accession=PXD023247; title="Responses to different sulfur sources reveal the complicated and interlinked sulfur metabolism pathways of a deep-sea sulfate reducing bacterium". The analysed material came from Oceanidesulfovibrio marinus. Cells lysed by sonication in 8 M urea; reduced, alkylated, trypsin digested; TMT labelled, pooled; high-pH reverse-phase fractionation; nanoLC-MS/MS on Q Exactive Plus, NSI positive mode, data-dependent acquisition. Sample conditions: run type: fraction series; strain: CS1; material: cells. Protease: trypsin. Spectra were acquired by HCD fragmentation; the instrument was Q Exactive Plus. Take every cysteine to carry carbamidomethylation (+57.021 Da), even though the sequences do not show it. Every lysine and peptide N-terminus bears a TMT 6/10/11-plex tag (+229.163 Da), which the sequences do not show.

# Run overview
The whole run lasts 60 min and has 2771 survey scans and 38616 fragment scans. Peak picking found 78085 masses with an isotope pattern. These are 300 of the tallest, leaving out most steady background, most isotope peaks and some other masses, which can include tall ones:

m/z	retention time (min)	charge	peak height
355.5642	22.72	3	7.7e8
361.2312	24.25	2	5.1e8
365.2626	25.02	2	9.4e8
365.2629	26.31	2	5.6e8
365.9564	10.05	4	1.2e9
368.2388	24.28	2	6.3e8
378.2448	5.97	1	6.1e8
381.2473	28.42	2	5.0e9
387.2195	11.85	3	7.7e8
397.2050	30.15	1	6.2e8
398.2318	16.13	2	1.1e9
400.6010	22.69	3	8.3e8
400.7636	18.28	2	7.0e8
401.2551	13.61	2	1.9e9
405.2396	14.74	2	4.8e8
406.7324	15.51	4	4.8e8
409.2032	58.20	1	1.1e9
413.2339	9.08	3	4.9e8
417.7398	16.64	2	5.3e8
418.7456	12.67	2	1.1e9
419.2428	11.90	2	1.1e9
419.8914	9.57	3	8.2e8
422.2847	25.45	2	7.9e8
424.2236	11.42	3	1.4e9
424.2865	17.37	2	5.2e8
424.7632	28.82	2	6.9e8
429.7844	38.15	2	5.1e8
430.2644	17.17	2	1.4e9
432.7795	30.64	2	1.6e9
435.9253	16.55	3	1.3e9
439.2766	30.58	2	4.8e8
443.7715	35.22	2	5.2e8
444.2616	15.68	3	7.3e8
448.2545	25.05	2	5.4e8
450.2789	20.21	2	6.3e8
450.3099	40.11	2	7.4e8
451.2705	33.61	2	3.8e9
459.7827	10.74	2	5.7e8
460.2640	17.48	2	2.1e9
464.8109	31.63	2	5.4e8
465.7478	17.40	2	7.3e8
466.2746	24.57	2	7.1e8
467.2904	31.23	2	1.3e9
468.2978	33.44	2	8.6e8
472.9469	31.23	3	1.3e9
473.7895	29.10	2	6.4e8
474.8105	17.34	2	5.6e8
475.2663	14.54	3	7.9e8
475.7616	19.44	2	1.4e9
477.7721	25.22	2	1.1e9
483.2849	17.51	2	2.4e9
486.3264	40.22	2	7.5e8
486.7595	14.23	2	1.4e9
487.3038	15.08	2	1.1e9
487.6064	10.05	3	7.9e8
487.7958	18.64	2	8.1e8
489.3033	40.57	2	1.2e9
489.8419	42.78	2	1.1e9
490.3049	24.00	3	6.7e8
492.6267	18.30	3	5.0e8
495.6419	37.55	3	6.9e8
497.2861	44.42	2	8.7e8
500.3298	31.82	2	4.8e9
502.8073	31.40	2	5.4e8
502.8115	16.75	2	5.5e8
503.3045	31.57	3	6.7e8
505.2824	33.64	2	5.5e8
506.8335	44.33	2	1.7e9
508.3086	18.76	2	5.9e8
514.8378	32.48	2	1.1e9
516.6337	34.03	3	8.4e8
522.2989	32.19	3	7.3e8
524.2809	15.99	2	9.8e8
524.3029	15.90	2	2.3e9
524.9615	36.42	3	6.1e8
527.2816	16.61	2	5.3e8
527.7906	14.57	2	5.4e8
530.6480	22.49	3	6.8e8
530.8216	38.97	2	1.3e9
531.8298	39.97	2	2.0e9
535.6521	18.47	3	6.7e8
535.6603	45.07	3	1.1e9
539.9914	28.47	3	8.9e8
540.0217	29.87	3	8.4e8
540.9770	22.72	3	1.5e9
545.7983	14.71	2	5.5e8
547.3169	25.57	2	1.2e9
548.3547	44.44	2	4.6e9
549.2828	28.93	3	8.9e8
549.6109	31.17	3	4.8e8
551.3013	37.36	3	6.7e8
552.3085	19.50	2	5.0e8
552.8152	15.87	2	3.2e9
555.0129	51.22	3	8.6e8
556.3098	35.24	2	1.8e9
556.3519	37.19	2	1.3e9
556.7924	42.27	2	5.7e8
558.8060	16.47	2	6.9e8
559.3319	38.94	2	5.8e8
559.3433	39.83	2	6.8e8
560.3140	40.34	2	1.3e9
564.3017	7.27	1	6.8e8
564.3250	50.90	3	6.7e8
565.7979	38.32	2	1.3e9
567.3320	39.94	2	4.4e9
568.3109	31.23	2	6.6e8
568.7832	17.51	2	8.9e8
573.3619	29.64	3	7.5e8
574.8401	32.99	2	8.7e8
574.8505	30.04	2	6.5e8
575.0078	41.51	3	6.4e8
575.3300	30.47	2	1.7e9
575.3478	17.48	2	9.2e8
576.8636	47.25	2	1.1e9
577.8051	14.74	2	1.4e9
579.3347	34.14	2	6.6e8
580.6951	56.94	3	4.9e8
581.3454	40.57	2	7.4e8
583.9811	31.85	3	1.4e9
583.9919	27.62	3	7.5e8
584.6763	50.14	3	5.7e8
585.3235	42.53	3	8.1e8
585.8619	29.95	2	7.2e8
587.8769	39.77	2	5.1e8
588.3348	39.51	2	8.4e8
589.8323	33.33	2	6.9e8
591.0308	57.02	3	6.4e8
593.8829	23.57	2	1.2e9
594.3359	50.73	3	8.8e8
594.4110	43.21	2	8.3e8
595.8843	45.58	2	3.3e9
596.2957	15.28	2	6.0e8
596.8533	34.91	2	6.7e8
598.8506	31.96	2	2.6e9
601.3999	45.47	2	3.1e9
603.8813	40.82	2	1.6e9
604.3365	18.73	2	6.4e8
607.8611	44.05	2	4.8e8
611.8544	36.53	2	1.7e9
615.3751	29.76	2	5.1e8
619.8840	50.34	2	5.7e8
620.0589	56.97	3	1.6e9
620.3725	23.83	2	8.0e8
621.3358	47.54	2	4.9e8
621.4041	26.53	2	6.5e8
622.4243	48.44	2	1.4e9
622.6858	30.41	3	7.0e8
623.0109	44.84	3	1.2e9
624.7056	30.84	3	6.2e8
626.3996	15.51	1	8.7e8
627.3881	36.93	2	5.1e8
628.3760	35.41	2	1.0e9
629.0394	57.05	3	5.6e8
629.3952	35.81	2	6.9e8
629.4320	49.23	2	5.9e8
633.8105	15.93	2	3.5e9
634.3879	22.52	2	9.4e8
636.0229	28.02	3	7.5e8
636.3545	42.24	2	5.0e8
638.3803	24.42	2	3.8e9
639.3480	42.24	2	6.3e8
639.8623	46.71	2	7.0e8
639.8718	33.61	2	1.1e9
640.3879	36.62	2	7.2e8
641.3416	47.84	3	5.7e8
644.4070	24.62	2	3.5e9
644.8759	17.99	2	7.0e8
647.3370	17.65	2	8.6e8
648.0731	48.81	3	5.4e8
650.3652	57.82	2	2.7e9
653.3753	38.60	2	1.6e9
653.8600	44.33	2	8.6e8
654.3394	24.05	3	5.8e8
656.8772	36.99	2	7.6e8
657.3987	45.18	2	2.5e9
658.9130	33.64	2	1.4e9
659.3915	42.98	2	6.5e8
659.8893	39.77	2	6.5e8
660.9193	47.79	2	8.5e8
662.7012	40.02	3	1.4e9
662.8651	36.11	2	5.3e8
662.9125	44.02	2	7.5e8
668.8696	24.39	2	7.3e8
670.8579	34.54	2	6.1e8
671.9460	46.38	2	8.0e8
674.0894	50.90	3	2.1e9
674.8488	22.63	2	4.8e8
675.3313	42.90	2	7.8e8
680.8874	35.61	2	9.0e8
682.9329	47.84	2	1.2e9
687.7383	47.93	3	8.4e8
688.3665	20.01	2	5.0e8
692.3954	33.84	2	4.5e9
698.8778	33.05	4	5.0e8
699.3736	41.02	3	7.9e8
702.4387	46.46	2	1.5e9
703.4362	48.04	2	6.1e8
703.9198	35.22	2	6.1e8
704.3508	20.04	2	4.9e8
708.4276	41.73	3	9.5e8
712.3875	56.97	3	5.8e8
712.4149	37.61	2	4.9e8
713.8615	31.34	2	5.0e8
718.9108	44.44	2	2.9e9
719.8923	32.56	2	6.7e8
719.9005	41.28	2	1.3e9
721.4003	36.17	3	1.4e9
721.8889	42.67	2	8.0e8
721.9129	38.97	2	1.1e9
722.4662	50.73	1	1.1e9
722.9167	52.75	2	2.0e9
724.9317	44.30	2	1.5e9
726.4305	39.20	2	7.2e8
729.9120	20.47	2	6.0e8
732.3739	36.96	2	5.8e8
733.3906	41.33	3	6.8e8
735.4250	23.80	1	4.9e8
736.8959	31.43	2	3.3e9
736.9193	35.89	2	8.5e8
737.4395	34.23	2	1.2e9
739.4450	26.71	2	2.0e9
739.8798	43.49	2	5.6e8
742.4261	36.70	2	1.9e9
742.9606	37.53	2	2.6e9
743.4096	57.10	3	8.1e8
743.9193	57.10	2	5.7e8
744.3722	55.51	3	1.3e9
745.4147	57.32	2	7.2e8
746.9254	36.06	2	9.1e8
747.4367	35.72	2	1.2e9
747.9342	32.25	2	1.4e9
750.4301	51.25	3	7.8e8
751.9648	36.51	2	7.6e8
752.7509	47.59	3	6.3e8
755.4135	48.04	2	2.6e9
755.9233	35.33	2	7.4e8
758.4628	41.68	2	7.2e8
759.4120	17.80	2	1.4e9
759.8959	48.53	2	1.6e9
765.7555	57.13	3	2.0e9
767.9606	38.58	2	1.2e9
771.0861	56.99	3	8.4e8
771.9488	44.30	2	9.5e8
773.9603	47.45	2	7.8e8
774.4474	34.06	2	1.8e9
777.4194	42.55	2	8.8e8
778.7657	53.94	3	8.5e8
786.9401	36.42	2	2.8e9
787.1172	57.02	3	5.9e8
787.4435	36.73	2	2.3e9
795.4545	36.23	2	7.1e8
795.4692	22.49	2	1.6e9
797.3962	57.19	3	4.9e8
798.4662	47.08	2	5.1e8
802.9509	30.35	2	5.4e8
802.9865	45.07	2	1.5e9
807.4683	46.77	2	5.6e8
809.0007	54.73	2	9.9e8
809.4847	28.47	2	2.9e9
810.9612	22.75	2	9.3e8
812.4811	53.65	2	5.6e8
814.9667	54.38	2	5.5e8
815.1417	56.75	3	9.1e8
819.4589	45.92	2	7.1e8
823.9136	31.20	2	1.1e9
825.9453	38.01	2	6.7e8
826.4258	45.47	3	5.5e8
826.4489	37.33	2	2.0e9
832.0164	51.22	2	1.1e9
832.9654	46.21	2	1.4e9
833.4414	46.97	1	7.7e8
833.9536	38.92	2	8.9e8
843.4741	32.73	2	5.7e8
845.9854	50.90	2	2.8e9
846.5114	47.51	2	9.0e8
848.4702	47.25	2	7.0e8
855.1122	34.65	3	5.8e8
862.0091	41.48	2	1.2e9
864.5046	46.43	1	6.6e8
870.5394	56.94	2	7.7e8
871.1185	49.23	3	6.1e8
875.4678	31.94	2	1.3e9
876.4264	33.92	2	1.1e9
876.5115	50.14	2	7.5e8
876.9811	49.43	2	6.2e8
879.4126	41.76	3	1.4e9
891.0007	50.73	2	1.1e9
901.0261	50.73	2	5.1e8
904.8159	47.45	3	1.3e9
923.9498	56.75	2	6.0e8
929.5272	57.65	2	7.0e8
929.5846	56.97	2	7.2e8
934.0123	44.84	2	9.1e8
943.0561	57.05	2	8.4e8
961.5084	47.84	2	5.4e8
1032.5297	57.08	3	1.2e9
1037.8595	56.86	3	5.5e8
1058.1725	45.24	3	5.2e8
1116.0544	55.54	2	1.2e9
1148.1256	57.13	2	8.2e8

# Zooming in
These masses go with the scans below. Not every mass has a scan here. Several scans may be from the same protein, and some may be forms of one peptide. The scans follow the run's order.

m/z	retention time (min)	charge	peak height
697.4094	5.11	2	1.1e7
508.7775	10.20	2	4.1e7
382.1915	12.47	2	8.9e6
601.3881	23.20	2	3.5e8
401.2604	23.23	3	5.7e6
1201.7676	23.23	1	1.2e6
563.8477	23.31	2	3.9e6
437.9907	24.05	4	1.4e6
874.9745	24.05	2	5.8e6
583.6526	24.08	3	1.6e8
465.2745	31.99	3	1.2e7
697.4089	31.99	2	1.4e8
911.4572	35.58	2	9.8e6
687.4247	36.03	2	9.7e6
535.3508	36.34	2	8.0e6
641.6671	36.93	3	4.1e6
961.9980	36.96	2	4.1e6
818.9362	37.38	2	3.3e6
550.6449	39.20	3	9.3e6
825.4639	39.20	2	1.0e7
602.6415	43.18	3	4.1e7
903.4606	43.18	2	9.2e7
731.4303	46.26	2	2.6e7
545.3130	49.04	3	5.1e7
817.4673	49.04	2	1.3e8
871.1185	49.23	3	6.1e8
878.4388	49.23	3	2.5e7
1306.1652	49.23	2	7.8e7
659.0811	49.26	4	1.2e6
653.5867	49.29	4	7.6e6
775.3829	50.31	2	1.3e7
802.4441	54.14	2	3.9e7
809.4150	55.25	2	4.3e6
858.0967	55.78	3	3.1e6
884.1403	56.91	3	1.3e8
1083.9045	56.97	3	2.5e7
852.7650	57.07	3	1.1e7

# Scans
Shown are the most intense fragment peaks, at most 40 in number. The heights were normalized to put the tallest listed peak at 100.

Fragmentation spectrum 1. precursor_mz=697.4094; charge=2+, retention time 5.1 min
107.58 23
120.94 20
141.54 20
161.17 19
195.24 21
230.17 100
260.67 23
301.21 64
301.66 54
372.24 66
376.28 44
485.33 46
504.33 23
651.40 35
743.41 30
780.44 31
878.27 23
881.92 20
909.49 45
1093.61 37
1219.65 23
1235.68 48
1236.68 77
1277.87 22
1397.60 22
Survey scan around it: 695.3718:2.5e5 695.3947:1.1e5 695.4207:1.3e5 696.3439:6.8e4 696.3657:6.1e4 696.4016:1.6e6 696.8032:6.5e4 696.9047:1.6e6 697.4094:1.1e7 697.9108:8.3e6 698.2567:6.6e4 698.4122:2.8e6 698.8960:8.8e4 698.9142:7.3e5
Best candidate: AAIEEFQK, probability 99%
Source protein: ATP synthase subunit alpha (atpA, A0A6P1ZNI9)
Explained peaks: 230.17 = whole tag | 372.24 = b2 | 301.21 = b1 | 485.33 = b3 | 909.49 = y5 | 376.28 = y1 | 1093.61 = y7 | 651.40 = y3 | 780.44 = y4 | 743.41 = b5 | 504.33 = y2

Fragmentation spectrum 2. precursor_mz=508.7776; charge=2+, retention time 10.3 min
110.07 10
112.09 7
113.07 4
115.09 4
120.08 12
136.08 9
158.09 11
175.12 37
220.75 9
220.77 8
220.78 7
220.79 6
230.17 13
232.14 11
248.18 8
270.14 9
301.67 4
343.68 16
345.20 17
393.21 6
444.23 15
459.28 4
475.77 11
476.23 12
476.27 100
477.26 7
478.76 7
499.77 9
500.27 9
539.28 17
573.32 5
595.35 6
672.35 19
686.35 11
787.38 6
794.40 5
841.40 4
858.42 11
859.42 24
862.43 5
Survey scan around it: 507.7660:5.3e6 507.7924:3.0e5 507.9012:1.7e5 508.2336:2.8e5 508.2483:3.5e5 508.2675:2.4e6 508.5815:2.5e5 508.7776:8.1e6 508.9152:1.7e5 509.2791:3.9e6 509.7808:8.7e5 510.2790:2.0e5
Best candidate: DGHFVGR, probability 99%
Source protein: L,D-transpeptidase catalytic domain (E8L03_10390, A0ABX6NGZ4)
Explained peaks: 175.12 = y1 | 672.35 = y6 | 539.28 = b3 | 345.20 = b1 | 343.68 = b4²⁺ | 230.17 = whole tag | 120.08 = imm(F) | 232.14 = y2 | 158.09 = y1-NH3 | 686.35 = b4 | 110.07 = imm(H) | 500.27 = precursor-NH3²⁺ | 499.77 = precursor-H2O²⁺ | 112.09 = imm(R-NH3) | 393.21 = b5²⁺

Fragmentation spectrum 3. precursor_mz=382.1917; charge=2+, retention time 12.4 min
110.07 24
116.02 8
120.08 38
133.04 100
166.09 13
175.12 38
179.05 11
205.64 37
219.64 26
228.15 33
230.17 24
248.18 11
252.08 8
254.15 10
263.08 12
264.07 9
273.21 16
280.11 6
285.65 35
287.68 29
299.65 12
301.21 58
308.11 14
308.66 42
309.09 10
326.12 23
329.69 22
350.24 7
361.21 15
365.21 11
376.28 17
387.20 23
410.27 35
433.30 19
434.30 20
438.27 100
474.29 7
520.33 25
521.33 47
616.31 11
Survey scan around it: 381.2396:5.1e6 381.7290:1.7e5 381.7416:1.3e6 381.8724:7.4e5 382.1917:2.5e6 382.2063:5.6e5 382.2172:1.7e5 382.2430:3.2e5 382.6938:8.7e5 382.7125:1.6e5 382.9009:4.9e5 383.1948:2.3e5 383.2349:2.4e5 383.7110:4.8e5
Best candidate: no confident match

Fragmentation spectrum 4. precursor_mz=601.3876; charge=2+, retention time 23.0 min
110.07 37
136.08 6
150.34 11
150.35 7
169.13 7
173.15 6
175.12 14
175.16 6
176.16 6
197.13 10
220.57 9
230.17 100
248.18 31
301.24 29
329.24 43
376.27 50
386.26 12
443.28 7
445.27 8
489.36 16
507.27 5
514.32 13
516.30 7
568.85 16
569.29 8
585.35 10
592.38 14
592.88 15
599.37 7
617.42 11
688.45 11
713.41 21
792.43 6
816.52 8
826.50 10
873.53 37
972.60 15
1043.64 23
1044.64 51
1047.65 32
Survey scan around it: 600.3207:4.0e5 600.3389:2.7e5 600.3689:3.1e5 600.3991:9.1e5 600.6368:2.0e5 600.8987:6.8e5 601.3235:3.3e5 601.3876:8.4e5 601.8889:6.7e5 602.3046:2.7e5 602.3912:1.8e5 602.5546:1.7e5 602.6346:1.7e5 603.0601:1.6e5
Best candidate: VGGAAQIK, probability 99%
Source protein: ATP synthase subunit alpha (atpA, A0A6P1ZNI9)
Explained peaks: 230.17 = whole tag | 376.27 = y1 | 329.24 = b1 | 873.53 = y7 | 301.24 = a1 | 713.41 = b6 | 489.36 = y2 | 592.88 = precursor-NH3²⁺ | 592.38 = precursor-H2O²⁺ | 514.32 = b4 | 386.26 = b2 | 688.45 = y4 | 617.42 = y3 | 826.50 = b7 | 585.35 = b5 | 816.52 = y6 | 443.28 = b3

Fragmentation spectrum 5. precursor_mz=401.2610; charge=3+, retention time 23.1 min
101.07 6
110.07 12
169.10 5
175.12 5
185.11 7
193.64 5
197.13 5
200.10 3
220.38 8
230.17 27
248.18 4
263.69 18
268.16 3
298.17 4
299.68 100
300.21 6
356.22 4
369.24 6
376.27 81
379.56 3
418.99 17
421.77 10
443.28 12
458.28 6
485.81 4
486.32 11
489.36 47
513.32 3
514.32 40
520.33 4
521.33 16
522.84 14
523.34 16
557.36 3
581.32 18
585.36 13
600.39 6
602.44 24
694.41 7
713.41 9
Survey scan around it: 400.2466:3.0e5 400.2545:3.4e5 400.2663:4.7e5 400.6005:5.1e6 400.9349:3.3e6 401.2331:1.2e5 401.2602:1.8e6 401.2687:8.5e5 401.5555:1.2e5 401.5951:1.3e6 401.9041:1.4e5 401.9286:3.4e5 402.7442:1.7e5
The same neutral mass as scan 4, in a different charge state and at about the same time. Shared peaks include scan 4's b3, b4, b5, b6, y1 and y2.
Best candidate: VGGAAQIK, probability 99%
Source protein: ATP synthase subunit alpha (atpA, A0A6P1ZNI9)
Explained peaks: 376.27 = y1 | 489.36 = y2 | 514.32 = b4 | 230.17 = whole tag | 585.36 = b5 | 443.28 = b3 | 486.32 = a4 | 713.41 = b6 | 600.39 = y3-NH3 | 101.07 = imm(Q) | 557.36 = a5 | 200.10 = internal GAA

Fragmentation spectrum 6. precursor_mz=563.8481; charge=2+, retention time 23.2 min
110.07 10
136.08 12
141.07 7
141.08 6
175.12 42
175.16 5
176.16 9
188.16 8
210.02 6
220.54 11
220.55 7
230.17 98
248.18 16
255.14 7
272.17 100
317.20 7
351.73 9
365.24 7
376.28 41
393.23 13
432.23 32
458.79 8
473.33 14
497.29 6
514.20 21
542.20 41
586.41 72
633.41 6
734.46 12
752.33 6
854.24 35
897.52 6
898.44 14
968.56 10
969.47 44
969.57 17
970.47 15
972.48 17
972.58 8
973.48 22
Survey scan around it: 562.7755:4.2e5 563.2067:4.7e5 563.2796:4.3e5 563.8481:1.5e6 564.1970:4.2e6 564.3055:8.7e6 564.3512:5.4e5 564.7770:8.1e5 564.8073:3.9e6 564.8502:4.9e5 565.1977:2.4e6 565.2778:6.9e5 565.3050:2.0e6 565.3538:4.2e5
Best candidate: not identified

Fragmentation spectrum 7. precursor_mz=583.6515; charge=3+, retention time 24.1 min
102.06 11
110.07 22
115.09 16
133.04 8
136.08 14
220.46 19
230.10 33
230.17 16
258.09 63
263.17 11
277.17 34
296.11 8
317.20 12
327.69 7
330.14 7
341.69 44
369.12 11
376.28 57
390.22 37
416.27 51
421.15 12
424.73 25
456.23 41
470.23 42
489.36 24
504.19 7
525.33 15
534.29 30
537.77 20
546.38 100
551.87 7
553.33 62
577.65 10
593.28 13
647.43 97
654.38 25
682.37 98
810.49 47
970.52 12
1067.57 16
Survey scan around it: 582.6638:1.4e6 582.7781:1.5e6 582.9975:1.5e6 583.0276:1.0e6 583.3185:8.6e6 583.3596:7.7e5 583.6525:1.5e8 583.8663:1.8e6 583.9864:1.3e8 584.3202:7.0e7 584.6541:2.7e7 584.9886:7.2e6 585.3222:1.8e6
Best candidate: SVHEPCYTGLK, probability 99%
Source protein: ATP synthase subunit alpha (atpA, A0A6P1ZNI9)
Explained peaks: 546.38 = y3 | 682.37 = b4 | 647.43 = y4 | 258.09 = internal PC | 553.33 = b3 | 376.28 = y1 | 416.27 = b2 | 810.49 = y5 | 341.69 = b4²⁺ | 470.23 = b6²⁺ | 390.22 = b5²⁺ | 277.17 = b3²⁺ | 230.10 = internal PC-CO | 534.29 = y7²⁺ | 654.38 = a4 | 489.36 = y2 | 110.07 = imm(H) | 230.17 = whole tag | 1067.57 = y7 | 525.33 = a3 | 136.08 = imm(Y) | 593.28 = b8-H2O²⁺ | 970.52 = y6 | 421.15 = internal PCY | 317.20 = b1 | 102.06 = imm(E) | 577.65 = precursor-H2O³⁺ | 133.04 = imm(C(cam))

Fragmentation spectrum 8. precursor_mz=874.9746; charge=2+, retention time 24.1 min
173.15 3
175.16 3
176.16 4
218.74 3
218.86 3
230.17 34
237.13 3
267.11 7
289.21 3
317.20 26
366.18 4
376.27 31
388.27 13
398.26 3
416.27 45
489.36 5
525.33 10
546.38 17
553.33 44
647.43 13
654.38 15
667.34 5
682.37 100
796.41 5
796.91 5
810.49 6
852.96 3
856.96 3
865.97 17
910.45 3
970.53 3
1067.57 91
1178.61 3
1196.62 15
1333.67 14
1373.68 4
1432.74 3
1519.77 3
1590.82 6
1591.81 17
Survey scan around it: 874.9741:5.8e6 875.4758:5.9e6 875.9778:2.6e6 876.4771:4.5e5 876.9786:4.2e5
Same neutral mass as scan 7, at another charge and at about the same time. Shared peaks include that scan's b4, y1, y2, y3, y4, y5, y6 and y7.
Best candidate: SVHEPCYTGLK, probability 99%
Source protein: ATP synthase subunit alpha (atpA, A0A6P1ZNI9)
Explained peaks: 682.37 = b4 | 1067.57 = y7 | 416.27 = b2 | 553.33 = b3 | 230.17 = whole tag | 376.27 = y1 | 317.20 = b1 | 546.38 = y3 | 865.97 = precursor-H2O²⁺ | 654.38 = a4 | 1196.62 = y8 | 1333.67 = y9 | 388.27 = a2 | 647.43 = y4 | 525.33 = a3 | 267.11 = internal HE | 810.49 = y5 | 667.34 = y9²⁺ | 489.36 = y2 | 1373.68 = b10 | 366.18 = internal VHE | 289.21 = a1 | 237.13 = internal VH | 970.53 = y6 | 398.26 = b2-H2O | 1178.61 = y8-H2O | 1432.74 = y10

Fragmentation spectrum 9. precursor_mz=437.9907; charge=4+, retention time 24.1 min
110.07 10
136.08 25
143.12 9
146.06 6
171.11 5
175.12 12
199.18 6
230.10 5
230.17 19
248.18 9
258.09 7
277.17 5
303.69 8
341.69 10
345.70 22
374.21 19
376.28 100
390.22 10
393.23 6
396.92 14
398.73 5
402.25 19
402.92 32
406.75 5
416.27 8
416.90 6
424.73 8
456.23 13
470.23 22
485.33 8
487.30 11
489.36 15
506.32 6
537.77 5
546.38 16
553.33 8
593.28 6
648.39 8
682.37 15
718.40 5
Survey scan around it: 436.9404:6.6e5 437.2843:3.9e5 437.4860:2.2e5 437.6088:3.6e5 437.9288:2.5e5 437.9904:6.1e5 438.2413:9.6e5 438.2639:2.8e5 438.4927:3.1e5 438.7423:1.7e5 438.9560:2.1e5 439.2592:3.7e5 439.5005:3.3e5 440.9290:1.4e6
Same neutral mass as scan 8, in a different charge state and at about the same time. Shared peaks include that scan's b2, b3, b4, y1, y2 and y3.
Best candidate: SVHEPCYTGLK, probability 99%
Source protein: ATP synthase subunit alpha (atpA, A0A6P1ZNI9)
Explained peaks: 376.28 = y1 | 136.08 = imm(Y) | 470.23 = b6²⁺ | 230.17 = whole tag | 546.38 = y3 | 489.36 = y2 | 682.37 = b4 | 390.22 = b5²⁺ | 341.69 = b4²⁺ | 110.07 = imm(H) | 143.12 = internal GL-CO | 416.27 = b2 | 553.33 = b3 | 258.09 = internal PC | 593.28 = b8-H2O²⁺ | 171.11 = internal GL | 230.10 = internal PC-CO | 277.17 = b3²⁺

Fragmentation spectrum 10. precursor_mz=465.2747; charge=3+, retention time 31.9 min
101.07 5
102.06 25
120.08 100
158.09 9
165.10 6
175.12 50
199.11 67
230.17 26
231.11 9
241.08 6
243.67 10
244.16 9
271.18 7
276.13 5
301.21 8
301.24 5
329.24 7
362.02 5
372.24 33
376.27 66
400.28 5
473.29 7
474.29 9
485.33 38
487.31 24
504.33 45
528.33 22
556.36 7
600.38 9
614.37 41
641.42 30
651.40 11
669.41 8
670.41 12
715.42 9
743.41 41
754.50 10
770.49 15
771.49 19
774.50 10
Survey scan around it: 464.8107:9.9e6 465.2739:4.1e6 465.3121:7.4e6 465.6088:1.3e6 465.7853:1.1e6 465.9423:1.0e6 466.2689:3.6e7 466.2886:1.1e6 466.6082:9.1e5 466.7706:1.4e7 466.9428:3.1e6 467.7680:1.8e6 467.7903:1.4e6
The same neutral mass as scan 1, in a different charge state, but 27 min later. Recurring here: that scan's b1, b2, b3, b5, y1, y2 and y3.
Best candidate: AAIEEFQK, probability 99%
Source protein: ATP synthase subunit alpha (atpA, A0A6P1ZNI9)
Explained peaks: 120.08 = imm(F) | 376.27 = y1 | 504.33 = y2 | 614.37 = b4 | 743.41 = b5 | 485.33 = b3 | 372.24 = b2 | 230.17 = whole tag | 102.06 = imm(E) | 487.31 = y2-NH3 | 651.40 = y3 | 715.42 = a5 | 244.16 = y2-NH3²⁺ | 301.21 = b1 | 101.07 = imm(Q) | 276.13 = internal FQ

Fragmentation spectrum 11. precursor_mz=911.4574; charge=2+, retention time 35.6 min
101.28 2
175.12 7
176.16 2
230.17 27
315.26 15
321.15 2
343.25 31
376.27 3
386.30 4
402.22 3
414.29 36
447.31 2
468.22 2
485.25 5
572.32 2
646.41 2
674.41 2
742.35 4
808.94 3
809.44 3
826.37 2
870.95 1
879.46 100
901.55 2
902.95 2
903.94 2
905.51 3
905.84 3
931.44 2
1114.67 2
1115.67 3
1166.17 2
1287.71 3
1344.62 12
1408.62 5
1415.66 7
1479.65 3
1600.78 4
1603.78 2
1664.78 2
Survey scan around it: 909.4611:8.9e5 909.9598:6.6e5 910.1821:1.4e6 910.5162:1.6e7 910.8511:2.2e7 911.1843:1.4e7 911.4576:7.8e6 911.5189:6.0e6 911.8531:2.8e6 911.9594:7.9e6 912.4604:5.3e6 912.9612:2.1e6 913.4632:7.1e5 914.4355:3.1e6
Best candidate: IAPYSGATM[+15.9949]AEFYR, probability 85%
Source protein: ATP synthase subunit alpha (atpA, A0A6P1ZNI9)
Explained peaks: 879.46 = precursor-CH4SO²⁺ | 414.29 = b2 | 343.25 = b1 | 230.17 = whole tag | 315.26 = a1 | 1344.62 = y12-CH4SO | 1415.66 = y13-CH4SO | 175.12 = y1 | 485.25 = y3 | 1408.62 = y12 | 386.30 = a2 | 1479.65 = y13 | 321.15 = y2-NH3 | 902.95 = precursor-NH3²⁺ | 646.41 = a4 | 674.41 = b4 | 468.22 = y3-NH3

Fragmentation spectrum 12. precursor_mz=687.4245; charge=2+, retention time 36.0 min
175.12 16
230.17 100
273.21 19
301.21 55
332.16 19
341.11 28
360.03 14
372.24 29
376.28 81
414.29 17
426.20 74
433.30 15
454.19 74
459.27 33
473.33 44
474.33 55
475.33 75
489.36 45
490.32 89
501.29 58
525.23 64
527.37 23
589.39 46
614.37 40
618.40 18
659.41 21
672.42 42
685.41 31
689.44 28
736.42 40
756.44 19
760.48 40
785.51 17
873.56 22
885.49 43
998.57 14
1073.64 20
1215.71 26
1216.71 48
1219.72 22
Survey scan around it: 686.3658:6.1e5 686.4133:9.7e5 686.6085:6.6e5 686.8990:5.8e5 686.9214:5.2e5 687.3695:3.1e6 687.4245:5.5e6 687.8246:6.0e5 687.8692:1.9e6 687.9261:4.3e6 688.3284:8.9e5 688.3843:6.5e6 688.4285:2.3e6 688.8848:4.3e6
Best candidate: AAELAAEIK, probability 99%
Source protein: Methyltransferase domain-containing protein (E8L03_16625, A0ABX6NL84)
Explained peaks: 230.17 = whole tag | 376.28 = y1 | 501.29 = b3 | 301.21 = b1 | 489.36 = y2 | 885.49 = b7 | 760.48 = y5 | 614.37 = b4 | 685.41 = b5 | 372.24 = b2 | 689.44 = y4 | 873.56 = y6 | 1073.64 = y8 | 756.44 = b6 | 273.21 = a1 | 618.40 = y3 | 998.57 = b8

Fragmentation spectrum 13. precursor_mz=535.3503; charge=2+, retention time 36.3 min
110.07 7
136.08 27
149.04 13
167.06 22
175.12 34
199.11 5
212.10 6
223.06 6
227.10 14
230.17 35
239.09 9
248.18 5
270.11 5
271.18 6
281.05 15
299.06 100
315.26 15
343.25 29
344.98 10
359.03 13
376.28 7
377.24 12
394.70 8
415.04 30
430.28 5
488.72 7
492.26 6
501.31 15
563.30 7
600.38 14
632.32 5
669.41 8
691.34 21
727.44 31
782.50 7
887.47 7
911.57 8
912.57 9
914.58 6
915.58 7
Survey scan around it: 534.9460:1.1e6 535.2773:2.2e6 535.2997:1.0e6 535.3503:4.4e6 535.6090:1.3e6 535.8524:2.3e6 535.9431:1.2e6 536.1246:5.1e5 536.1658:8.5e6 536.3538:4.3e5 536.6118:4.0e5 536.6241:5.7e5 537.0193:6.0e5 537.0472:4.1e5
Best candidate: LPQTILR, probability 65%
Source protein: Glutamine--scyllo-inositol aminotransferase (DQK91_07735, A0A6P1ZIA0), if the peptide is right
Explained peaks: 230.17 = whole tag | 175.12 = y1 | 727.44 = y6 | 343.25 = b1 | 315.26 = a1 | 669.41 = b4 | 782.50 = b5 | 271.18 = y2-NH3

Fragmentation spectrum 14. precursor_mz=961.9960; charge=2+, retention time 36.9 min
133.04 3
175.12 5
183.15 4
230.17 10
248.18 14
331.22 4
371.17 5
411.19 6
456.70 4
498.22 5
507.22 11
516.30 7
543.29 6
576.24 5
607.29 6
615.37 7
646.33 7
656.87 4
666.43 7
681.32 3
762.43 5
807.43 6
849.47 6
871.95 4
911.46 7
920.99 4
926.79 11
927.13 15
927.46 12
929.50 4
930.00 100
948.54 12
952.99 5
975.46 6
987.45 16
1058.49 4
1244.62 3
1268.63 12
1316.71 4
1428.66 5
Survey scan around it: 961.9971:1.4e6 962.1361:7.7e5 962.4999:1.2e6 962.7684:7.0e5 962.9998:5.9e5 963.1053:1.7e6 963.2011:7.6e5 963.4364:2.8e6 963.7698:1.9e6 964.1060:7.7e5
Best candidate: TGQVFSVPVGDEVM[+15.9949]GR, probability 99%
Source protein: ATP synthase subunit alpha (atpA, A0A6P1ZNI9)
Explained peaks: 930.00 = precursor-CH4SO²⁺ | 948.54 = b7 | 230.17 = whole tag | 615.37 = b4 | 516.30 = b3 | 911.46 = y9-CH4SO | 543.29 = y5-CH4SO | 849.47 = b6 | 607.29 = y5 | 975.46 = y9 | 175.12 = y1 | 952.99 = precursor-H2O²⁺ | 762.43 = b5 | 331.22 = b1 | 1316.71 = b11 | 1244.62 = y12-CH4SO
Probably mixed in: CYQCATCSVVCPLAPEDNPYPR (3+), giving 646.33 = y5 | 681.32 = b3 | 987.45 = y8 | 1058.49 = y9 | 1268.63 = y11 | 1428.66 = y12

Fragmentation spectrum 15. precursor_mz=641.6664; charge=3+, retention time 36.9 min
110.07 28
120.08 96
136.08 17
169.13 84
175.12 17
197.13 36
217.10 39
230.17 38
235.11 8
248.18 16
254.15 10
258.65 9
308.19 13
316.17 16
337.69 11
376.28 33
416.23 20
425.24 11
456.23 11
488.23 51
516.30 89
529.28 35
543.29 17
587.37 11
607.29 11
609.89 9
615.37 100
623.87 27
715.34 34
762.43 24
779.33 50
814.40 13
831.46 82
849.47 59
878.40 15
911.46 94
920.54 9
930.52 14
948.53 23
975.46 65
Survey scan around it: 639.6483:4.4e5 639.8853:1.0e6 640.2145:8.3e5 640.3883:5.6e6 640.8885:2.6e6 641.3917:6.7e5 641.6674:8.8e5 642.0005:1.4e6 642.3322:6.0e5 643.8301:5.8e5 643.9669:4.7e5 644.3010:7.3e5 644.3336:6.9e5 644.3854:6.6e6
The same neutral mass as scan 14, at another charge and at about the same time. Shared peaks include scan 14's b3, b4, b5, b6, b7, y1, y5 and y9.
Best candidate: TGQVFSVPVGDEVM[+15.9949]GR, probability 99%
Source protein: ATP synthase subunit alpha (atpA, A0A6P1ZNI9)
Explained peaks: 615.37 = b4 | 120.08 = imm(F) | 911.46 = y9-CH4SO | 516.30 = b3 | 169.13 = internal VP-CO | 831.46 = b6-H2O | 975.46 = y9 | 849.47 = b6 | 488.23 = y9²⁺ | 779.33 = y7 | 217.10 = internal FS-H2O | 230.17 = whole tag | 197.13 = internal VP | 715.34 = y7-CH4SO | 762.43 = b5 | 948.53 = b7 | 175.12 = y1 | 543.29 = y5-CH4SO | 878.40 = y8 | 930.52 = b7-H2O | 814.40 = y8-CH4SO | 607.29 = y5 | 456.23 = y9-CH4SO²⁺ | 587.37 = a4 | 254.15 = internal PVG | 920.54 = a7 | 235.11 = internal FS

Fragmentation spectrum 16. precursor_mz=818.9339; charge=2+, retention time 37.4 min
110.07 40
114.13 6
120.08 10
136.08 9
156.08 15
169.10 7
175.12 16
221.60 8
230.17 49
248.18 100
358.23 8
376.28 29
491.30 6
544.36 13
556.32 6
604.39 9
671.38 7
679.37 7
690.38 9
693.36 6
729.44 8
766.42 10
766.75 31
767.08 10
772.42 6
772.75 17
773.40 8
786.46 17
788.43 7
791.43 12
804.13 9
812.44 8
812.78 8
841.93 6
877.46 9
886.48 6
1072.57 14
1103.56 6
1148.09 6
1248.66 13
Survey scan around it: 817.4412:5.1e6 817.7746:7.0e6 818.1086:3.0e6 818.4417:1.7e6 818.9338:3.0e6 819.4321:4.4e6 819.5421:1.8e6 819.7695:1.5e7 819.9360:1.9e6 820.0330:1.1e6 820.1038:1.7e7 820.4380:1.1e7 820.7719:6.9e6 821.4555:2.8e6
Best candidate: unassigned

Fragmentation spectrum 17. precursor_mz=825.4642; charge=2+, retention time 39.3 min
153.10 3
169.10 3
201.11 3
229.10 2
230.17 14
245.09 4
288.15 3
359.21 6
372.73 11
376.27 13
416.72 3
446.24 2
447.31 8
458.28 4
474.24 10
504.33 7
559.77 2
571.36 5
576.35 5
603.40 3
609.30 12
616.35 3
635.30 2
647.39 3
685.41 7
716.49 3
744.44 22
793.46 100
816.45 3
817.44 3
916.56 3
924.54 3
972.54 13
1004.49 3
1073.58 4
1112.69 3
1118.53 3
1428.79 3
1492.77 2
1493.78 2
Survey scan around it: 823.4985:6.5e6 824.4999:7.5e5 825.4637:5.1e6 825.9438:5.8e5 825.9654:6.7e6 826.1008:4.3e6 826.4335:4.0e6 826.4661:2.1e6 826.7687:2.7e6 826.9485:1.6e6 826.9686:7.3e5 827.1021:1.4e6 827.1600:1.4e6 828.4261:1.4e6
Best candidate: EDM[+15.9949]IAELVQK, probability 99%
Source protein: L,D-transpeptidase catalytic domain (E8L03_10390, A0ABX6NGZ4)
Explained peaks: 793.46 = precursor-CH4SO²⁺ | 230.17 = whole tag | 376.27 = y1 | 474.24 = b2 | 504.33 = y2 | 359.21 = b1 | 816.45 = precursor-H2O²⁺ | 603.40 = y3 | 716.49 = y4 | 916.56 = y6 | 1112.69 = y8-CH4SO | 446.24 = a2
Probably mixed in: EVLNM[+15.9949]GDNVSVTPMPAEAK (3+), giving 447.31 = y2 | 458.28 = b2 | 571.36 = b3 | 576.35 = y3 | 647.39 = y4 | 685.41 = b4 | 744.44 = y5 | 972.54 = y7 | 1004.49 = b7 | 1073.58 = y8 | 1118.53 = b8

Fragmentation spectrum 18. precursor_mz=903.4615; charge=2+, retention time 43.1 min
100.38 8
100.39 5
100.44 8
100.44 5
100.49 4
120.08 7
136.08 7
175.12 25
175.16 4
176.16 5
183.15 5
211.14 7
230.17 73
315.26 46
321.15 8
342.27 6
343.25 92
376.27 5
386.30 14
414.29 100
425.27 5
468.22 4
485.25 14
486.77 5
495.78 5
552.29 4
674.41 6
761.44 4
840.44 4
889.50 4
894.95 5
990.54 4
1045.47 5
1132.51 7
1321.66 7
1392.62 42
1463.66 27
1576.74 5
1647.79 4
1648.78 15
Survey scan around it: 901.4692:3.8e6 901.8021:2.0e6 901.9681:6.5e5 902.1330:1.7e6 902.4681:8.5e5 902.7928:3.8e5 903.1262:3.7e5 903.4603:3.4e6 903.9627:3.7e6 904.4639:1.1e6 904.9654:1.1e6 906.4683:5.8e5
Relative to scan 11, this peptide measures about 15.99 Da lighter. Shared peaks include scan 11's b1, b2, b4, y1 and y3. Shifted by that mass: scan 11's y12 to 1392.62, y13 to 1463.66.
Best candidate: IAPYSGATMAEFYR, probability 99%
Source protein: ATP synthase subunit alpha (atpA, A0A6P1ZNI9)
Explained peaks: 414.29 = b2 | 343.25 = b1 | 230.17 = whole tag | 315.26 = a1 | 1392.62 = y12 | 1463.66 = y13 | 175.12 = y1 | 485.25 = y3 | 386.30 = a2 | 321.15 = y2-NH3 | 120.08 = imm(F) | 1321.66 = b11 | 136.08 = imm(Y) | 1132.51 = y10 | 674.41 = b4 | 1045.47 = y9 | 468.22 = y3-NH3 | 761.44 = b5 | 990.54 = b8 | 889.50 = b7

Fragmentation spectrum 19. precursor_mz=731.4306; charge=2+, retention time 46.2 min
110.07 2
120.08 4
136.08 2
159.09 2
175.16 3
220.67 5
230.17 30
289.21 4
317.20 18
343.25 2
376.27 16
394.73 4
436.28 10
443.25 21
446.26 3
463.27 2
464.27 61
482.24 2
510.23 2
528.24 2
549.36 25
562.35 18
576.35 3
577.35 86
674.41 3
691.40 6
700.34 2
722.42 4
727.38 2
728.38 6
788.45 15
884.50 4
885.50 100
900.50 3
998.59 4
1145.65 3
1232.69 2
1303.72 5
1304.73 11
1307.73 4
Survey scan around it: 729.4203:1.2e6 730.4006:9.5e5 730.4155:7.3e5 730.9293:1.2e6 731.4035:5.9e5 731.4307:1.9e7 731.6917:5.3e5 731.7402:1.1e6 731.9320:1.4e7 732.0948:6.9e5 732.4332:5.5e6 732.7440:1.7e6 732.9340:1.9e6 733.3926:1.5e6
Best candidate: SFIPPEWK, probability 99%
Source protein: L,D-transpeptidase catalytic domain (E8L03_10390, A0ABX6NGZ4)
Explained peaks: 885.50 = y5 | 577.35 = b3 | 464.27 = b2 | 230.17 = whole tag | 549.36 = a3 | 443.25 = y5²⁺ | 562.35 = y2 | 317.20 = b1 | 376.27 = y1 | 788.45 = y4 | 436.28 = a2 | 691.40 = y3 | 998.59 = y6 | 722.42 = precursor-H2O²⁺ | 289.21 = a1 | 120.08 = imm(F) | 394.73 = y4²⁺ | 900.50 = b6 | 446.26 = b2-H2O | 1145.65 = y7 | 674.41 = b4 | 510.23 = internal PPEW | 159.09 = imm(W)

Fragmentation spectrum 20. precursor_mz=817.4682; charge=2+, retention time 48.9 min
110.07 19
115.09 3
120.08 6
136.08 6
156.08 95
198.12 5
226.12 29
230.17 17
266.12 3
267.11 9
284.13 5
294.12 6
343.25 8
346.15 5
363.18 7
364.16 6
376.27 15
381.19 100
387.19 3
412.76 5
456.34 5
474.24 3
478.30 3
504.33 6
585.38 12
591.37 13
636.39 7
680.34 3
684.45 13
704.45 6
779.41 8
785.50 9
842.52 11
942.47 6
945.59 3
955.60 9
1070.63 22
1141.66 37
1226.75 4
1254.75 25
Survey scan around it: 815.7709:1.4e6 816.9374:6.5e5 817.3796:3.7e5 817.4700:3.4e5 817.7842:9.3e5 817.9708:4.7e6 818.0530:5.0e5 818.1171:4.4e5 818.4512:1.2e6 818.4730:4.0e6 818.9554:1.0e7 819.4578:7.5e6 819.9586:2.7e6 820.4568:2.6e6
Against scan 17, this peptide measures about 15.99 Da lighter. Recurring here: scan 17's b2, y1 and y2.
Best candidate: EDMIAELVQK, probability 90%
Source protein: L,D-transpeptidase catalytic domain (E8L03_10390, A0ABX6NGZ4)
Explained peaks: 230.17 = whole tag | 376.27 = y1 | 504.33 = y2 | 474.24 = b2

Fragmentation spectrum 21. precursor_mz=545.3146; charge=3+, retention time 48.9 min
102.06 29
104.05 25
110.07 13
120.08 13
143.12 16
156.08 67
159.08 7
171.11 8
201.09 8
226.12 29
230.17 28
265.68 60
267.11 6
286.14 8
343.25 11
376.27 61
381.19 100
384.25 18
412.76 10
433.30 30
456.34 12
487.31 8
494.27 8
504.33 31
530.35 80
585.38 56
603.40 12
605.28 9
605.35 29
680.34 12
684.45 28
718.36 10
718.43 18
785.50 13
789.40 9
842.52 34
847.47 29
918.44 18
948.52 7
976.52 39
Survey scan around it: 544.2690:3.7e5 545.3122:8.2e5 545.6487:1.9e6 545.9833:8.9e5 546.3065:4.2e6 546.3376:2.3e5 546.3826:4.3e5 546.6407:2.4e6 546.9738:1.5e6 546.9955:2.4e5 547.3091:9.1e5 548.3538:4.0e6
Against scan 17, the neutral mass is about 15.99 Da lighter. The peaks in common include that scan's y1, y2 and y3.
Best candidate: EDMIAELVQK, probability 99%
Source protein: L,D-transpeptidase catalytic domain (E8L03_10390, A0ABX6NGZ4)
Explained peaks: 376.27 = y1 | 504.33 = y2 | 102.06 = imm(E) | 230.17 = whole tag | 104.05 = imm(M) | 918.44 = b6 | 603.40 = y3 | 718.36 = b4 | 605.28 = b3 | 789.40 = b5 | 487.31 = y2-NH3

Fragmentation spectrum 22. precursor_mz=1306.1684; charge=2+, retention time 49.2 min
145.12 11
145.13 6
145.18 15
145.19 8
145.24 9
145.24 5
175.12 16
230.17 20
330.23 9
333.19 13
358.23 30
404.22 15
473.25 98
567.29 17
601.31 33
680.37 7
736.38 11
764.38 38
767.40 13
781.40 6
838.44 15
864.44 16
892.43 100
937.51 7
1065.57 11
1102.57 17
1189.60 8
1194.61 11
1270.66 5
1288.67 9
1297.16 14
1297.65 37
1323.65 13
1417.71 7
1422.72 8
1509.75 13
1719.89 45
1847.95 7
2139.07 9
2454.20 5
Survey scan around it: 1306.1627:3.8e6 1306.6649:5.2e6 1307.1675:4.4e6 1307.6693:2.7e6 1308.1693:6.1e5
Best candidate: QDQYQPLSVEEQVASLYAGTR, probability 99%
Source protein: ATP synthase subunit alpha (atpA, A0A6P1ZNI9)
Explained peaks: 892.43 = b5 | 473.25 = b2 | 1719.89 = y16 | 764.38 = b4 | 1297.65 = precursor-NH3²⁺ | 601.31 = b3 | 358.23 = b1 | 230.17 = whole tag | 567.29 = y5 | 1102.57 = b7 | 175.12 = y1 | 864.44 = a5 | 404.22 = y4 | 838.44 = y8 | 1297.16 = precursor-H2O²⁺ | 767.40 = y7 | 1509.75 = y14 | 333.19 = y3 | 1323.65 = y12 | 1194.61 = y11 | 1065.57 = y10 | 736.38 = a4 | 330.23 = a1 | 1288.67 = b9 | 2139.07 = y19 | 1422.72 = y13 | 1189.60 = b8 | 680.37 = y6 | 937.51 = y9 | 1417.71 = b10 | 1847.95 = y17 | 1270.66 = b9-H2O

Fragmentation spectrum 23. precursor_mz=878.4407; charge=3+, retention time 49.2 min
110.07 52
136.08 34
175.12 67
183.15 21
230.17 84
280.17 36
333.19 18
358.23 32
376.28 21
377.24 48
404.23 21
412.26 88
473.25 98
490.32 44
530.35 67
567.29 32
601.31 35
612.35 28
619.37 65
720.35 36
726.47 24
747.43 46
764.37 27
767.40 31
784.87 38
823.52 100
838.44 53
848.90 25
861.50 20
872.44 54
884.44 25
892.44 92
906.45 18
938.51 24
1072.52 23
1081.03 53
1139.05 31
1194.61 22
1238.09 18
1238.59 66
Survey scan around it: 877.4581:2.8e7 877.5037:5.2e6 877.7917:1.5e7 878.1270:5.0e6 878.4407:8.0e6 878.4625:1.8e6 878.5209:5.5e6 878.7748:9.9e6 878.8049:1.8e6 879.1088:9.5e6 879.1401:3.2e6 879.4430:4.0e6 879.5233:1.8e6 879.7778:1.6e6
Against scan 22, this peptide measures about 21.98 Da heavier. Recurring here: that scan's b5, y1, y3, y4, y5, y7, y8 and y11.
Best candidate: QDQYQPLSVEEQVASLYAGTR with a sodium ion in place of a proton (+21.982 Da); the site is not settled, probability 90%
Source protein: ATP synthase subunit alpha (atpA, A0A6P1ZNI9)
Explained peaks: 473.25 = b2 | 892.44 = b5 | 230.17 = whole tag | 175.12 = y1 | 872.44 = precursor-H2O³⁺ | 1081.03 = y19²⁺ | 838.44 = y8 | 601.31 = b3 | 136.08 = imm(Y) | 358.23 = b1 | 567.29 = y5 | 767.40 = y7 | 764.37 = b4 | 1072.52 = y19-NH3²⁺ | 1194.61 = y11 | 404.23 = y4 | 333.19 = y3

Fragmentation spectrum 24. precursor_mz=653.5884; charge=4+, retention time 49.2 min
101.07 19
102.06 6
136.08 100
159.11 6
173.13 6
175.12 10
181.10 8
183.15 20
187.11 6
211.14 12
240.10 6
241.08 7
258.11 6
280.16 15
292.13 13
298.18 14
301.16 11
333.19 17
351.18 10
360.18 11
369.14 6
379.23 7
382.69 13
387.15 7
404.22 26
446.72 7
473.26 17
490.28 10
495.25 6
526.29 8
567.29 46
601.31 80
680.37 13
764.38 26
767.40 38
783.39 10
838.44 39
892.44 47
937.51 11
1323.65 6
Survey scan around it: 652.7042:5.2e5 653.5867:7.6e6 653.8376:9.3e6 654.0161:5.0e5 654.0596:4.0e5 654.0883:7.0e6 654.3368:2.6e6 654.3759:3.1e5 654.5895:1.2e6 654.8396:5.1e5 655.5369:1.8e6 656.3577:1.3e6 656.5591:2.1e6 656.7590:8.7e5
Same neutral mass as scan 22, in a different charge state and at about the same time. The peaks in common include that scan's y3, y4, y5, y6, y7, y8, y9 and y12.
Best candidate: QDQYQPLSVEEQVASLYAGTR, probability 99%
Source protein: ATP synthase subunit alpha (atpA, A0A6P1ZNI9)
Explained peaks: 136.08 = imm(Y) | 601.31 = b3 | 892.44 = b5 | 567.29 = y5 | 838.44 = y8 | 767.40 = y7 | 764.38 = b4 | 404.22 = y4 | 183.15 = internal PL-CO | 101.07 = imm(Q) | 333.19 = y3 | 473.26 = b2 | 280.16 = internal PLS-H2O | 298.18 = internal PLS | 680.37 = y6 | 292.13 = internal QY | 211.14 = internal PL | 937.51 = y9 | 175.12 = y1 | 526.29 = internal PLSVE | 387.15 = internal EEQ | 369.14 = internal EEQ-H2O | 159.11 = internal SV-CO | 102.06 = imm(E) | 258.11 = internal EQ | 187.11 = internal SV | 240.10 = internal EQ-H2O | 1323.65 = y12

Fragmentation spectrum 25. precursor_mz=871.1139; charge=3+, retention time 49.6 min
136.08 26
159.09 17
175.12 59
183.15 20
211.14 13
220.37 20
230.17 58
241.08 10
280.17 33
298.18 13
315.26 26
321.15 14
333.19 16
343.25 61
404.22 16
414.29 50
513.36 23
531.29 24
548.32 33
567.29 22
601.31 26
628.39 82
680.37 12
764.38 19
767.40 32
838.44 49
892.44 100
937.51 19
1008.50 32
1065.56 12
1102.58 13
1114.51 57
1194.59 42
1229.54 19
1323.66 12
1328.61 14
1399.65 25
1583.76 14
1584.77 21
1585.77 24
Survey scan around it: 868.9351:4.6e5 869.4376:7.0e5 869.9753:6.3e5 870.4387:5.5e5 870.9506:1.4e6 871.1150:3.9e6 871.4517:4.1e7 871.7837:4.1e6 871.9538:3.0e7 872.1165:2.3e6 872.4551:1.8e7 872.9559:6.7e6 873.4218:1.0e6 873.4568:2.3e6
Same neutral mass as scan 22, in a different charge state and at about the same time. The peaks in common include scan 22's y4, y5, y6, y7, y8, y9, y10 and y12.
Best candidate: QDQYQPLSVEEQVASLYAGTR, probability 99%
Source protein: ATP synthase subunit alpha (atpA, A0A6P1ZNI9)
Explained peaks: 892.44 = b5 | 175.12 = y1 | 230.17 = whole tag | 838.44 = y8 | 280.17 = internal PLS-H2O | 767.40 = y7 | 136.08 = imm(Y) | 601.31 = b3 | 567.29 = y5 | 937.51 = y9 | 764.38 = b4 | 333.19 = y3 | 404.22 = y4 | 1102.58 = b7 | 298.18 = internal PLS | 680.37 = y6 | 1065.56 = y10 | 1323.66 = y12
Probably mixed in: LAVDCGYWPLYR (2+), giving 414.29 = b2 | 513.36 = b3 | 548.32 = y4 | 628.39 = b4 | 1008.50 = b7 | 1114.51 = y8 | 1194.59 = b8 | 1229.54 = y9 | 1328.61 = y10 | 1399.65 = y11

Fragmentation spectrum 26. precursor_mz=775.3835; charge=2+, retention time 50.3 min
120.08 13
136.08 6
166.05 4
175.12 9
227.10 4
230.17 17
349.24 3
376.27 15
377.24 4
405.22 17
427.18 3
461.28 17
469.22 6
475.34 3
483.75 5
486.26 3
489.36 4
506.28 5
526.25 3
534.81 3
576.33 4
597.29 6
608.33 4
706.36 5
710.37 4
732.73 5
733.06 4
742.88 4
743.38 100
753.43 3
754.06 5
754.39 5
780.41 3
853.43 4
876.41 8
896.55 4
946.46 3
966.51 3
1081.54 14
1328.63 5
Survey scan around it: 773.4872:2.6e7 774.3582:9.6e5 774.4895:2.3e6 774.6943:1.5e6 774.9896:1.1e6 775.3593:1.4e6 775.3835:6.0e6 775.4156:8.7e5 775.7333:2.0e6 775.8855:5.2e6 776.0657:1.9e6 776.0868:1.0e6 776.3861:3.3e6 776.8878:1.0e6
Best candidate: FEAEFLDFM[+15.9949]R, probability 99%
Source protein: ATP synthase subunit alpha (atpA, A0A6P1ZNI9)
Explained peaks: 743.38 = precursor-CH4SO²⁺ | 405.22 = y3-CH4SO | 230.17 = whole tag | 1081.54 = b7 | 120.08 = imm(F) | 175.12 = y1 | 469.22 = y3 | 706.36 = b4 | 506.28 = b2 | 853.43 = b5 | 377.24 = b1 | 966.51 = b6 | 349.24 = a1 | 780.41 = y6-CH4SO

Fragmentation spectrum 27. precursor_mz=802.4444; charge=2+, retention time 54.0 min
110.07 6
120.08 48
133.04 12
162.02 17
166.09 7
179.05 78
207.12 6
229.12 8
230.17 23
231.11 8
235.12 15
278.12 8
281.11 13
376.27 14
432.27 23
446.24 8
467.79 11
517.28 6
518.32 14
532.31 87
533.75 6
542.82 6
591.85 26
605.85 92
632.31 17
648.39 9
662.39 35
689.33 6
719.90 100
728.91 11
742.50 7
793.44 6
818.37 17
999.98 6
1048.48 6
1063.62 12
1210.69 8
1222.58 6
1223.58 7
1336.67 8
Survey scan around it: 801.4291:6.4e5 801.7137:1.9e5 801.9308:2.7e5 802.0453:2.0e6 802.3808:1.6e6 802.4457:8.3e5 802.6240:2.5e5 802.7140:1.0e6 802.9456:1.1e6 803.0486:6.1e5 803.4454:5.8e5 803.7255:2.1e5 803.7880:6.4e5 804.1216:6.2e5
Best candidate: KFEAEFLDF, probability 98%
Source protein: ATP synthase subunit alpha (atpA, A0A6P1ZNI9)
Explained peaks: 719.90 = b8²⁺ | 605.85 = b6²⁺ | 532.31 = b5²⁺ | 120.08 = imm(F) | 662.39 = b7²⁺ | 230.17 = whole tag | 281.11 = y2 | 1063.62 = b5 | 467.79 = b4²⁺ | 1210.69 = b6 | 229.12 = internal LD | 166.09 = y1 | 793.44 = precursor-H2O²⁺

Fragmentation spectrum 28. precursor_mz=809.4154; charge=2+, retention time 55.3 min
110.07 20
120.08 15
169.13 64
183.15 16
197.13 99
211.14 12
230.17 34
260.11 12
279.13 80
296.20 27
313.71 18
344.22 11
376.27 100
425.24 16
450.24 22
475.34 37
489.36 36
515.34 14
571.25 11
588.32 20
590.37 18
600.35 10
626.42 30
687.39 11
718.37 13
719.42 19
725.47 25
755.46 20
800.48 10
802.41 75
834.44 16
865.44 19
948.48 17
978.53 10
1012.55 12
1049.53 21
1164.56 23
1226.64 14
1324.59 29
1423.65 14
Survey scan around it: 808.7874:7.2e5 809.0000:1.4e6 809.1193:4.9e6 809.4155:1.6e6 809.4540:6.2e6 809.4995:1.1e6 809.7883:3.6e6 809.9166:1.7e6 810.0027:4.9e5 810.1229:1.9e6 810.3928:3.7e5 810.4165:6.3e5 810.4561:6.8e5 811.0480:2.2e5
Best candidate: NPGYGFITM[+15.9949]LPY, probability 60%
Source protein: L,D-transpeptidase catalytic domain (E8L03_10390, A0ABX6NGZ4), if the peptide is right
Explained peaks: 279.13 = y2 | 230.17 = whole tag | 865.44 = b6 | 120.08 = imm(F) | 718.37 = b5 | 344.22 = b1 | 978.53 = b7

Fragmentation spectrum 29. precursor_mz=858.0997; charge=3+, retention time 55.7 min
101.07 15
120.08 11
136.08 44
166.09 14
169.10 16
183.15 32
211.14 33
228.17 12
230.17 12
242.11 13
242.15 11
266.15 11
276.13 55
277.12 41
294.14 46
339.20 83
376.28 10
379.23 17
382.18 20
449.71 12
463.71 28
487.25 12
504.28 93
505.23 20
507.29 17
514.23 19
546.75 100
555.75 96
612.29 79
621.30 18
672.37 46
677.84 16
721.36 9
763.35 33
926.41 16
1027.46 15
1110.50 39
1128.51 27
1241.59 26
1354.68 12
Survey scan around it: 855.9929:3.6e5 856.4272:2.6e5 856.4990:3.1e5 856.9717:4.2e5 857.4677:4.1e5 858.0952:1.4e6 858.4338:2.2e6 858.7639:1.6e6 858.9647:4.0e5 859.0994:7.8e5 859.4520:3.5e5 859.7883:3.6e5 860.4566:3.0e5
Best candidate: EGAM[+15.9949]EYTTIISATASEPAPLQF, probability 90%
Source protein: ATP synthase subunit alpha (atpA, A0A6P1ZNI9)
Explained peaks: 504.28 = y4 | 339.20 = internal PLQ | 276.13 = y2-H2O | 672.37 = y6 | 294.14 = y2 | 136.08 = imm(Y) | 277.12 = y2-NH3 | 1110.50 = b8-H2O | 763.35 = b5 | 1128.51 = b8 | 1241.59 = b9 | 379.23 = internal PAPL | 507.29 = internal PAPLQ | 926.41 = b6 | 101.07 = imm(Q) | 1027.46 = b7 | 166.09 = y1 | 1354.68 = b10 | 487.25 = y4-NH3 | 230.17 = whole tag | 120.08 = imm(F) | 266.15 = internal PAP

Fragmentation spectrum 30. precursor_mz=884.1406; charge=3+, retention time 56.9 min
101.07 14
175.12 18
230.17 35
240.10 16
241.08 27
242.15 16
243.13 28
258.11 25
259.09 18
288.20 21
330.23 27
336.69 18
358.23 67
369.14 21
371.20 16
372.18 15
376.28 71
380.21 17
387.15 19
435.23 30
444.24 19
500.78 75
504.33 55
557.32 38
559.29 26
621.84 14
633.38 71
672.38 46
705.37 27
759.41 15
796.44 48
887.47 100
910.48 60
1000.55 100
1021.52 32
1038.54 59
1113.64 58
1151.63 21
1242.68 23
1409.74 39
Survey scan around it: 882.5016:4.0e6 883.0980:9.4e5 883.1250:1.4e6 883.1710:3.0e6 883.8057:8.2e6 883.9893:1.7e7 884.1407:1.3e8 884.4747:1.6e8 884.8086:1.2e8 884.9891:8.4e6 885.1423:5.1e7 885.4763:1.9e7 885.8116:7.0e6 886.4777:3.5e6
Best candidate: AEEISQIIEEQIQNYEQK, probability 99%
Source protein: ATP synthase subunit alpha (atpA, A0A6P1ZNI9)
Explained peaks: 887.47 = b6 | 1000.55 = b7 | 376.28 = y1 | 633.38 = y3 | 910.48 = y5 | 1038.54 = y6 | 1113.64 = b8 | 504.33 = y2 | 796.44 = y4 | 672.38 = b4 | 230.17 = whole tag | 1021.52 = y6-NH3 | 243.13 = internal EI | 241.08 = internal EE-H2O | 559.29 = b3 | 258.11 = internal EQ | 1242.68 = b9 | 369.14 = internal EEQ-H2O | 1151.63 = y7 | 387.15 = internal EEQ | 259.09 = internal EE | 240.10 = internal EQ-H2O | 242.15 = internal QI | 372.18 = internal EEI | 759.41 = b5 | 101.07 = imm(Q)

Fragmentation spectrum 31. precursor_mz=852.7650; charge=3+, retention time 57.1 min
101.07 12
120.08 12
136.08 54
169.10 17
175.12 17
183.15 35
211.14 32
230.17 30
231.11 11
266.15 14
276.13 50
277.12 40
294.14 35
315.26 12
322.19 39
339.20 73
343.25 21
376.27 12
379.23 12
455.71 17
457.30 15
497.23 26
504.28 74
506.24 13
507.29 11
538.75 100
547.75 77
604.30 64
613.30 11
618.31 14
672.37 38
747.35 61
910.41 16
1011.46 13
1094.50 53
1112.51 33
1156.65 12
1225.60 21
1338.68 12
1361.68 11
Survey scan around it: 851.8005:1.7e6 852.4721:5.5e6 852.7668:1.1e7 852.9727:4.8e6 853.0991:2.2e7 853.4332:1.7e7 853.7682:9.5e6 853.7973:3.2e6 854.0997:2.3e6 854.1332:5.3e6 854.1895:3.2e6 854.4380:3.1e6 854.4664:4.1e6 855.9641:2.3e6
Against scan 29, this peptide measures about 16.00 Da lighter. Recurring here: scan 29's y2, y4 and y6. Shifted by that mass: that scan's b5 to 747.35, b6 to 910.41, b7 to 1011.46, b8 to 1112.51, b9 to 1225.60.
Best candidate: EGAMEYTTIISATASEPAPLQF, probability 90%
Source protein: ATP synthase subunit alpha (atpA, A0A6P1ZNI9)
Explained peaks: 504.28 = y4 | 339.20 = internal PLQ | 747.35 = b5 | 136.08 = imm(Y) | 1094.50 = b8-H2O | 276.13 = y2-H2O | 277.12 = y2-NH3 | 672.37 = y6 | 294.14 = y2 | 1112.51 = b8 | 230.17 = whole tag | 1225.60 = b9 | 910.41 = b6 | 618.31 = b4 | 266.15 = internal PAP | 1011.46 = b7 | 1338.68 = b10 | 379.23 = internal PAPL | 120.08 = imm(F) | 101.07 = imm(Q) | 507.29 = internal PAPLQ

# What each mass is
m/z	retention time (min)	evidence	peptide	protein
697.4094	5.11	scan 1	AAIEEFQK	atpA
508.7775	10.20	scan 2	DGHFVGR	L,D-transpeptidase catalytic domain (A0ABX6NGZ4)
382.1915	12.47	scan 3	unlabelled	-
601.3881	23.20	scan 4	VGGAAQIK	atpA
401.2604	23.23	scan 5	VGGAAQIK	atpA
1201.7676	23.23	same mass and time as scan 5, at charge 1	VGGAAQIK	atpA
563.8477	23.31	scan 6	unlabelled	-
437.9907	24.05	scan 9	SVHEPCYTGLK	atpA
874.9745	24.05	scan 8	SVHEPCYTGLK	atpA
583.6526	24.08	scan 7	SVHEPCYTGLK	atpA
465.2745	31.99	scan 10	AAIEEFQK	atpA
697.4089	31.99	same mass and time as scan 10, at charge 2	AAIEEFQK	atpA
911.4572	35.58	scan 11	IAPYSGATM[+15.9949]AEFYR	atpA
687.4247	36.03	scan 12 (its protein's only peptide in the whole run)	AAELAAEIK	Methyltransferase domain-containing protein (A0ABX6NL84) (rests on one peptide)
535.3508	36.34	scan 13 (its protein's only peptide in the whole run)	LPQTILR (uncertain)	Glutamine--scyllo-inositol aminotransferase (A0A6P1ZIA0), if the peptide is right (rests on one peptide)
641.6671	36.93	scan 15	TGQVFSVPVGDEVM[+15.9949]GR	atpA
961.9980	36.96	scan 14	TGQVFSVPVGDEVM[+15.9949]GR	atpA
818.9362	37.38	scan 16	unlabelled	-
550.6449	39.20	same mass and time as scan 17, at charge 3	EDM[+15.9949]IAELVQK	L,D-transpeptidase catalytic domain (A0ABX6NGZ4)
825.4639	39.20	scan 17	EDM[+15.9949]IAELVQK	L,D-transpeptidase catalytic domain (A0ABX6NGZ4)
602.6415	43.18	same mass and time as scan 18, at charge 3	IAPYSGATMAEFYR	atpA
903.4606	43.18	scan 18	IAPYSGATMAEFYR	atpA
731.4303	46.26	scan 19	SFIPPEWK	L,D-transpeptidase catalytic domain (A0ABX6NGZ4)
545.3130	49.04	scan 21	EDMIAELVQK	L,D-transpeptidase catalytic domain (A0ABX6NGZ4)
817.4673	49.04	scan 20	EDMIAELVQK	L,D-transpeptidase catalytic domain (A0ABX6NGZ4)
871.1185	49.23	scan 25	QDQYQPLSVEEQVASLYAGTR	atpA
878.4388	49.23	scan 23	QDQYQPLSVEEQVASLYAGTR plus a sodium ion in place of a proton (+21.982 Da), site not determined	atpA
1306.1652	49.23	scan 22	QDQYQPLSVEEQVASLYAGTR	atpA
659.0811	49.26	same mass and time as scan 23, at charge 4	QDQYQPLSVEEQVASLYAGTR + a sodium ion in place of a proton (+21.982 Da) (site open)	atpA
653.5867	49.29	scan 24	QDQYQPLSVEEQVASLYAGTR	atpA
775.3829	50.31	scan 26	FEAEFLDFM[+15.9949]R	atpA
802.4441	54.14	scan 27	KFEAEFLDF	atpA
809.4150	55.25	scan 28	NPGYGFITM[+15.9949]LPY (uncertain)	L,D-transpeptidase catalytic domain (A0ABX6NGZ4), if the peptide is right
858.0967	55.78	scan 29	EGAM[+15.9949]EYTTIISATASEPAPLQF	atpA
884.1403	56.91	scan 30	AEEISQIIEEQIQNYEQK	atpA
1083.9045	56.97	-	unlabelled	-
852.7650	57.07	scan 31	EGAMEYTTIISATASEPAPLQF	atpA

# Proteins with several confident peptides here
- Scans 1, 4, 5, 7, 8, 9, 10, 11, 14, 15, 18, 22, 23, 24, 25, 26, 27, 29, 30 and 31: 10 peptides of ATP synthase subunit alpha (atpA, A0A6P1ZNI9). These scans cover residues 5-22, 91-106, 141-151, 215-250, 366-373, 422-442, 455-465 and 491-498 of its 502 residues.
- Scans 2, 17, 19, 20 and 21: 3 peptides of L,D-transpeptidase catalytic domain (E8L03_10390, A0ABX6NGZ4). These scans cover residues 122-131, 363-370 and 498-504 of its 567 residues. Scan 28 may belong here too.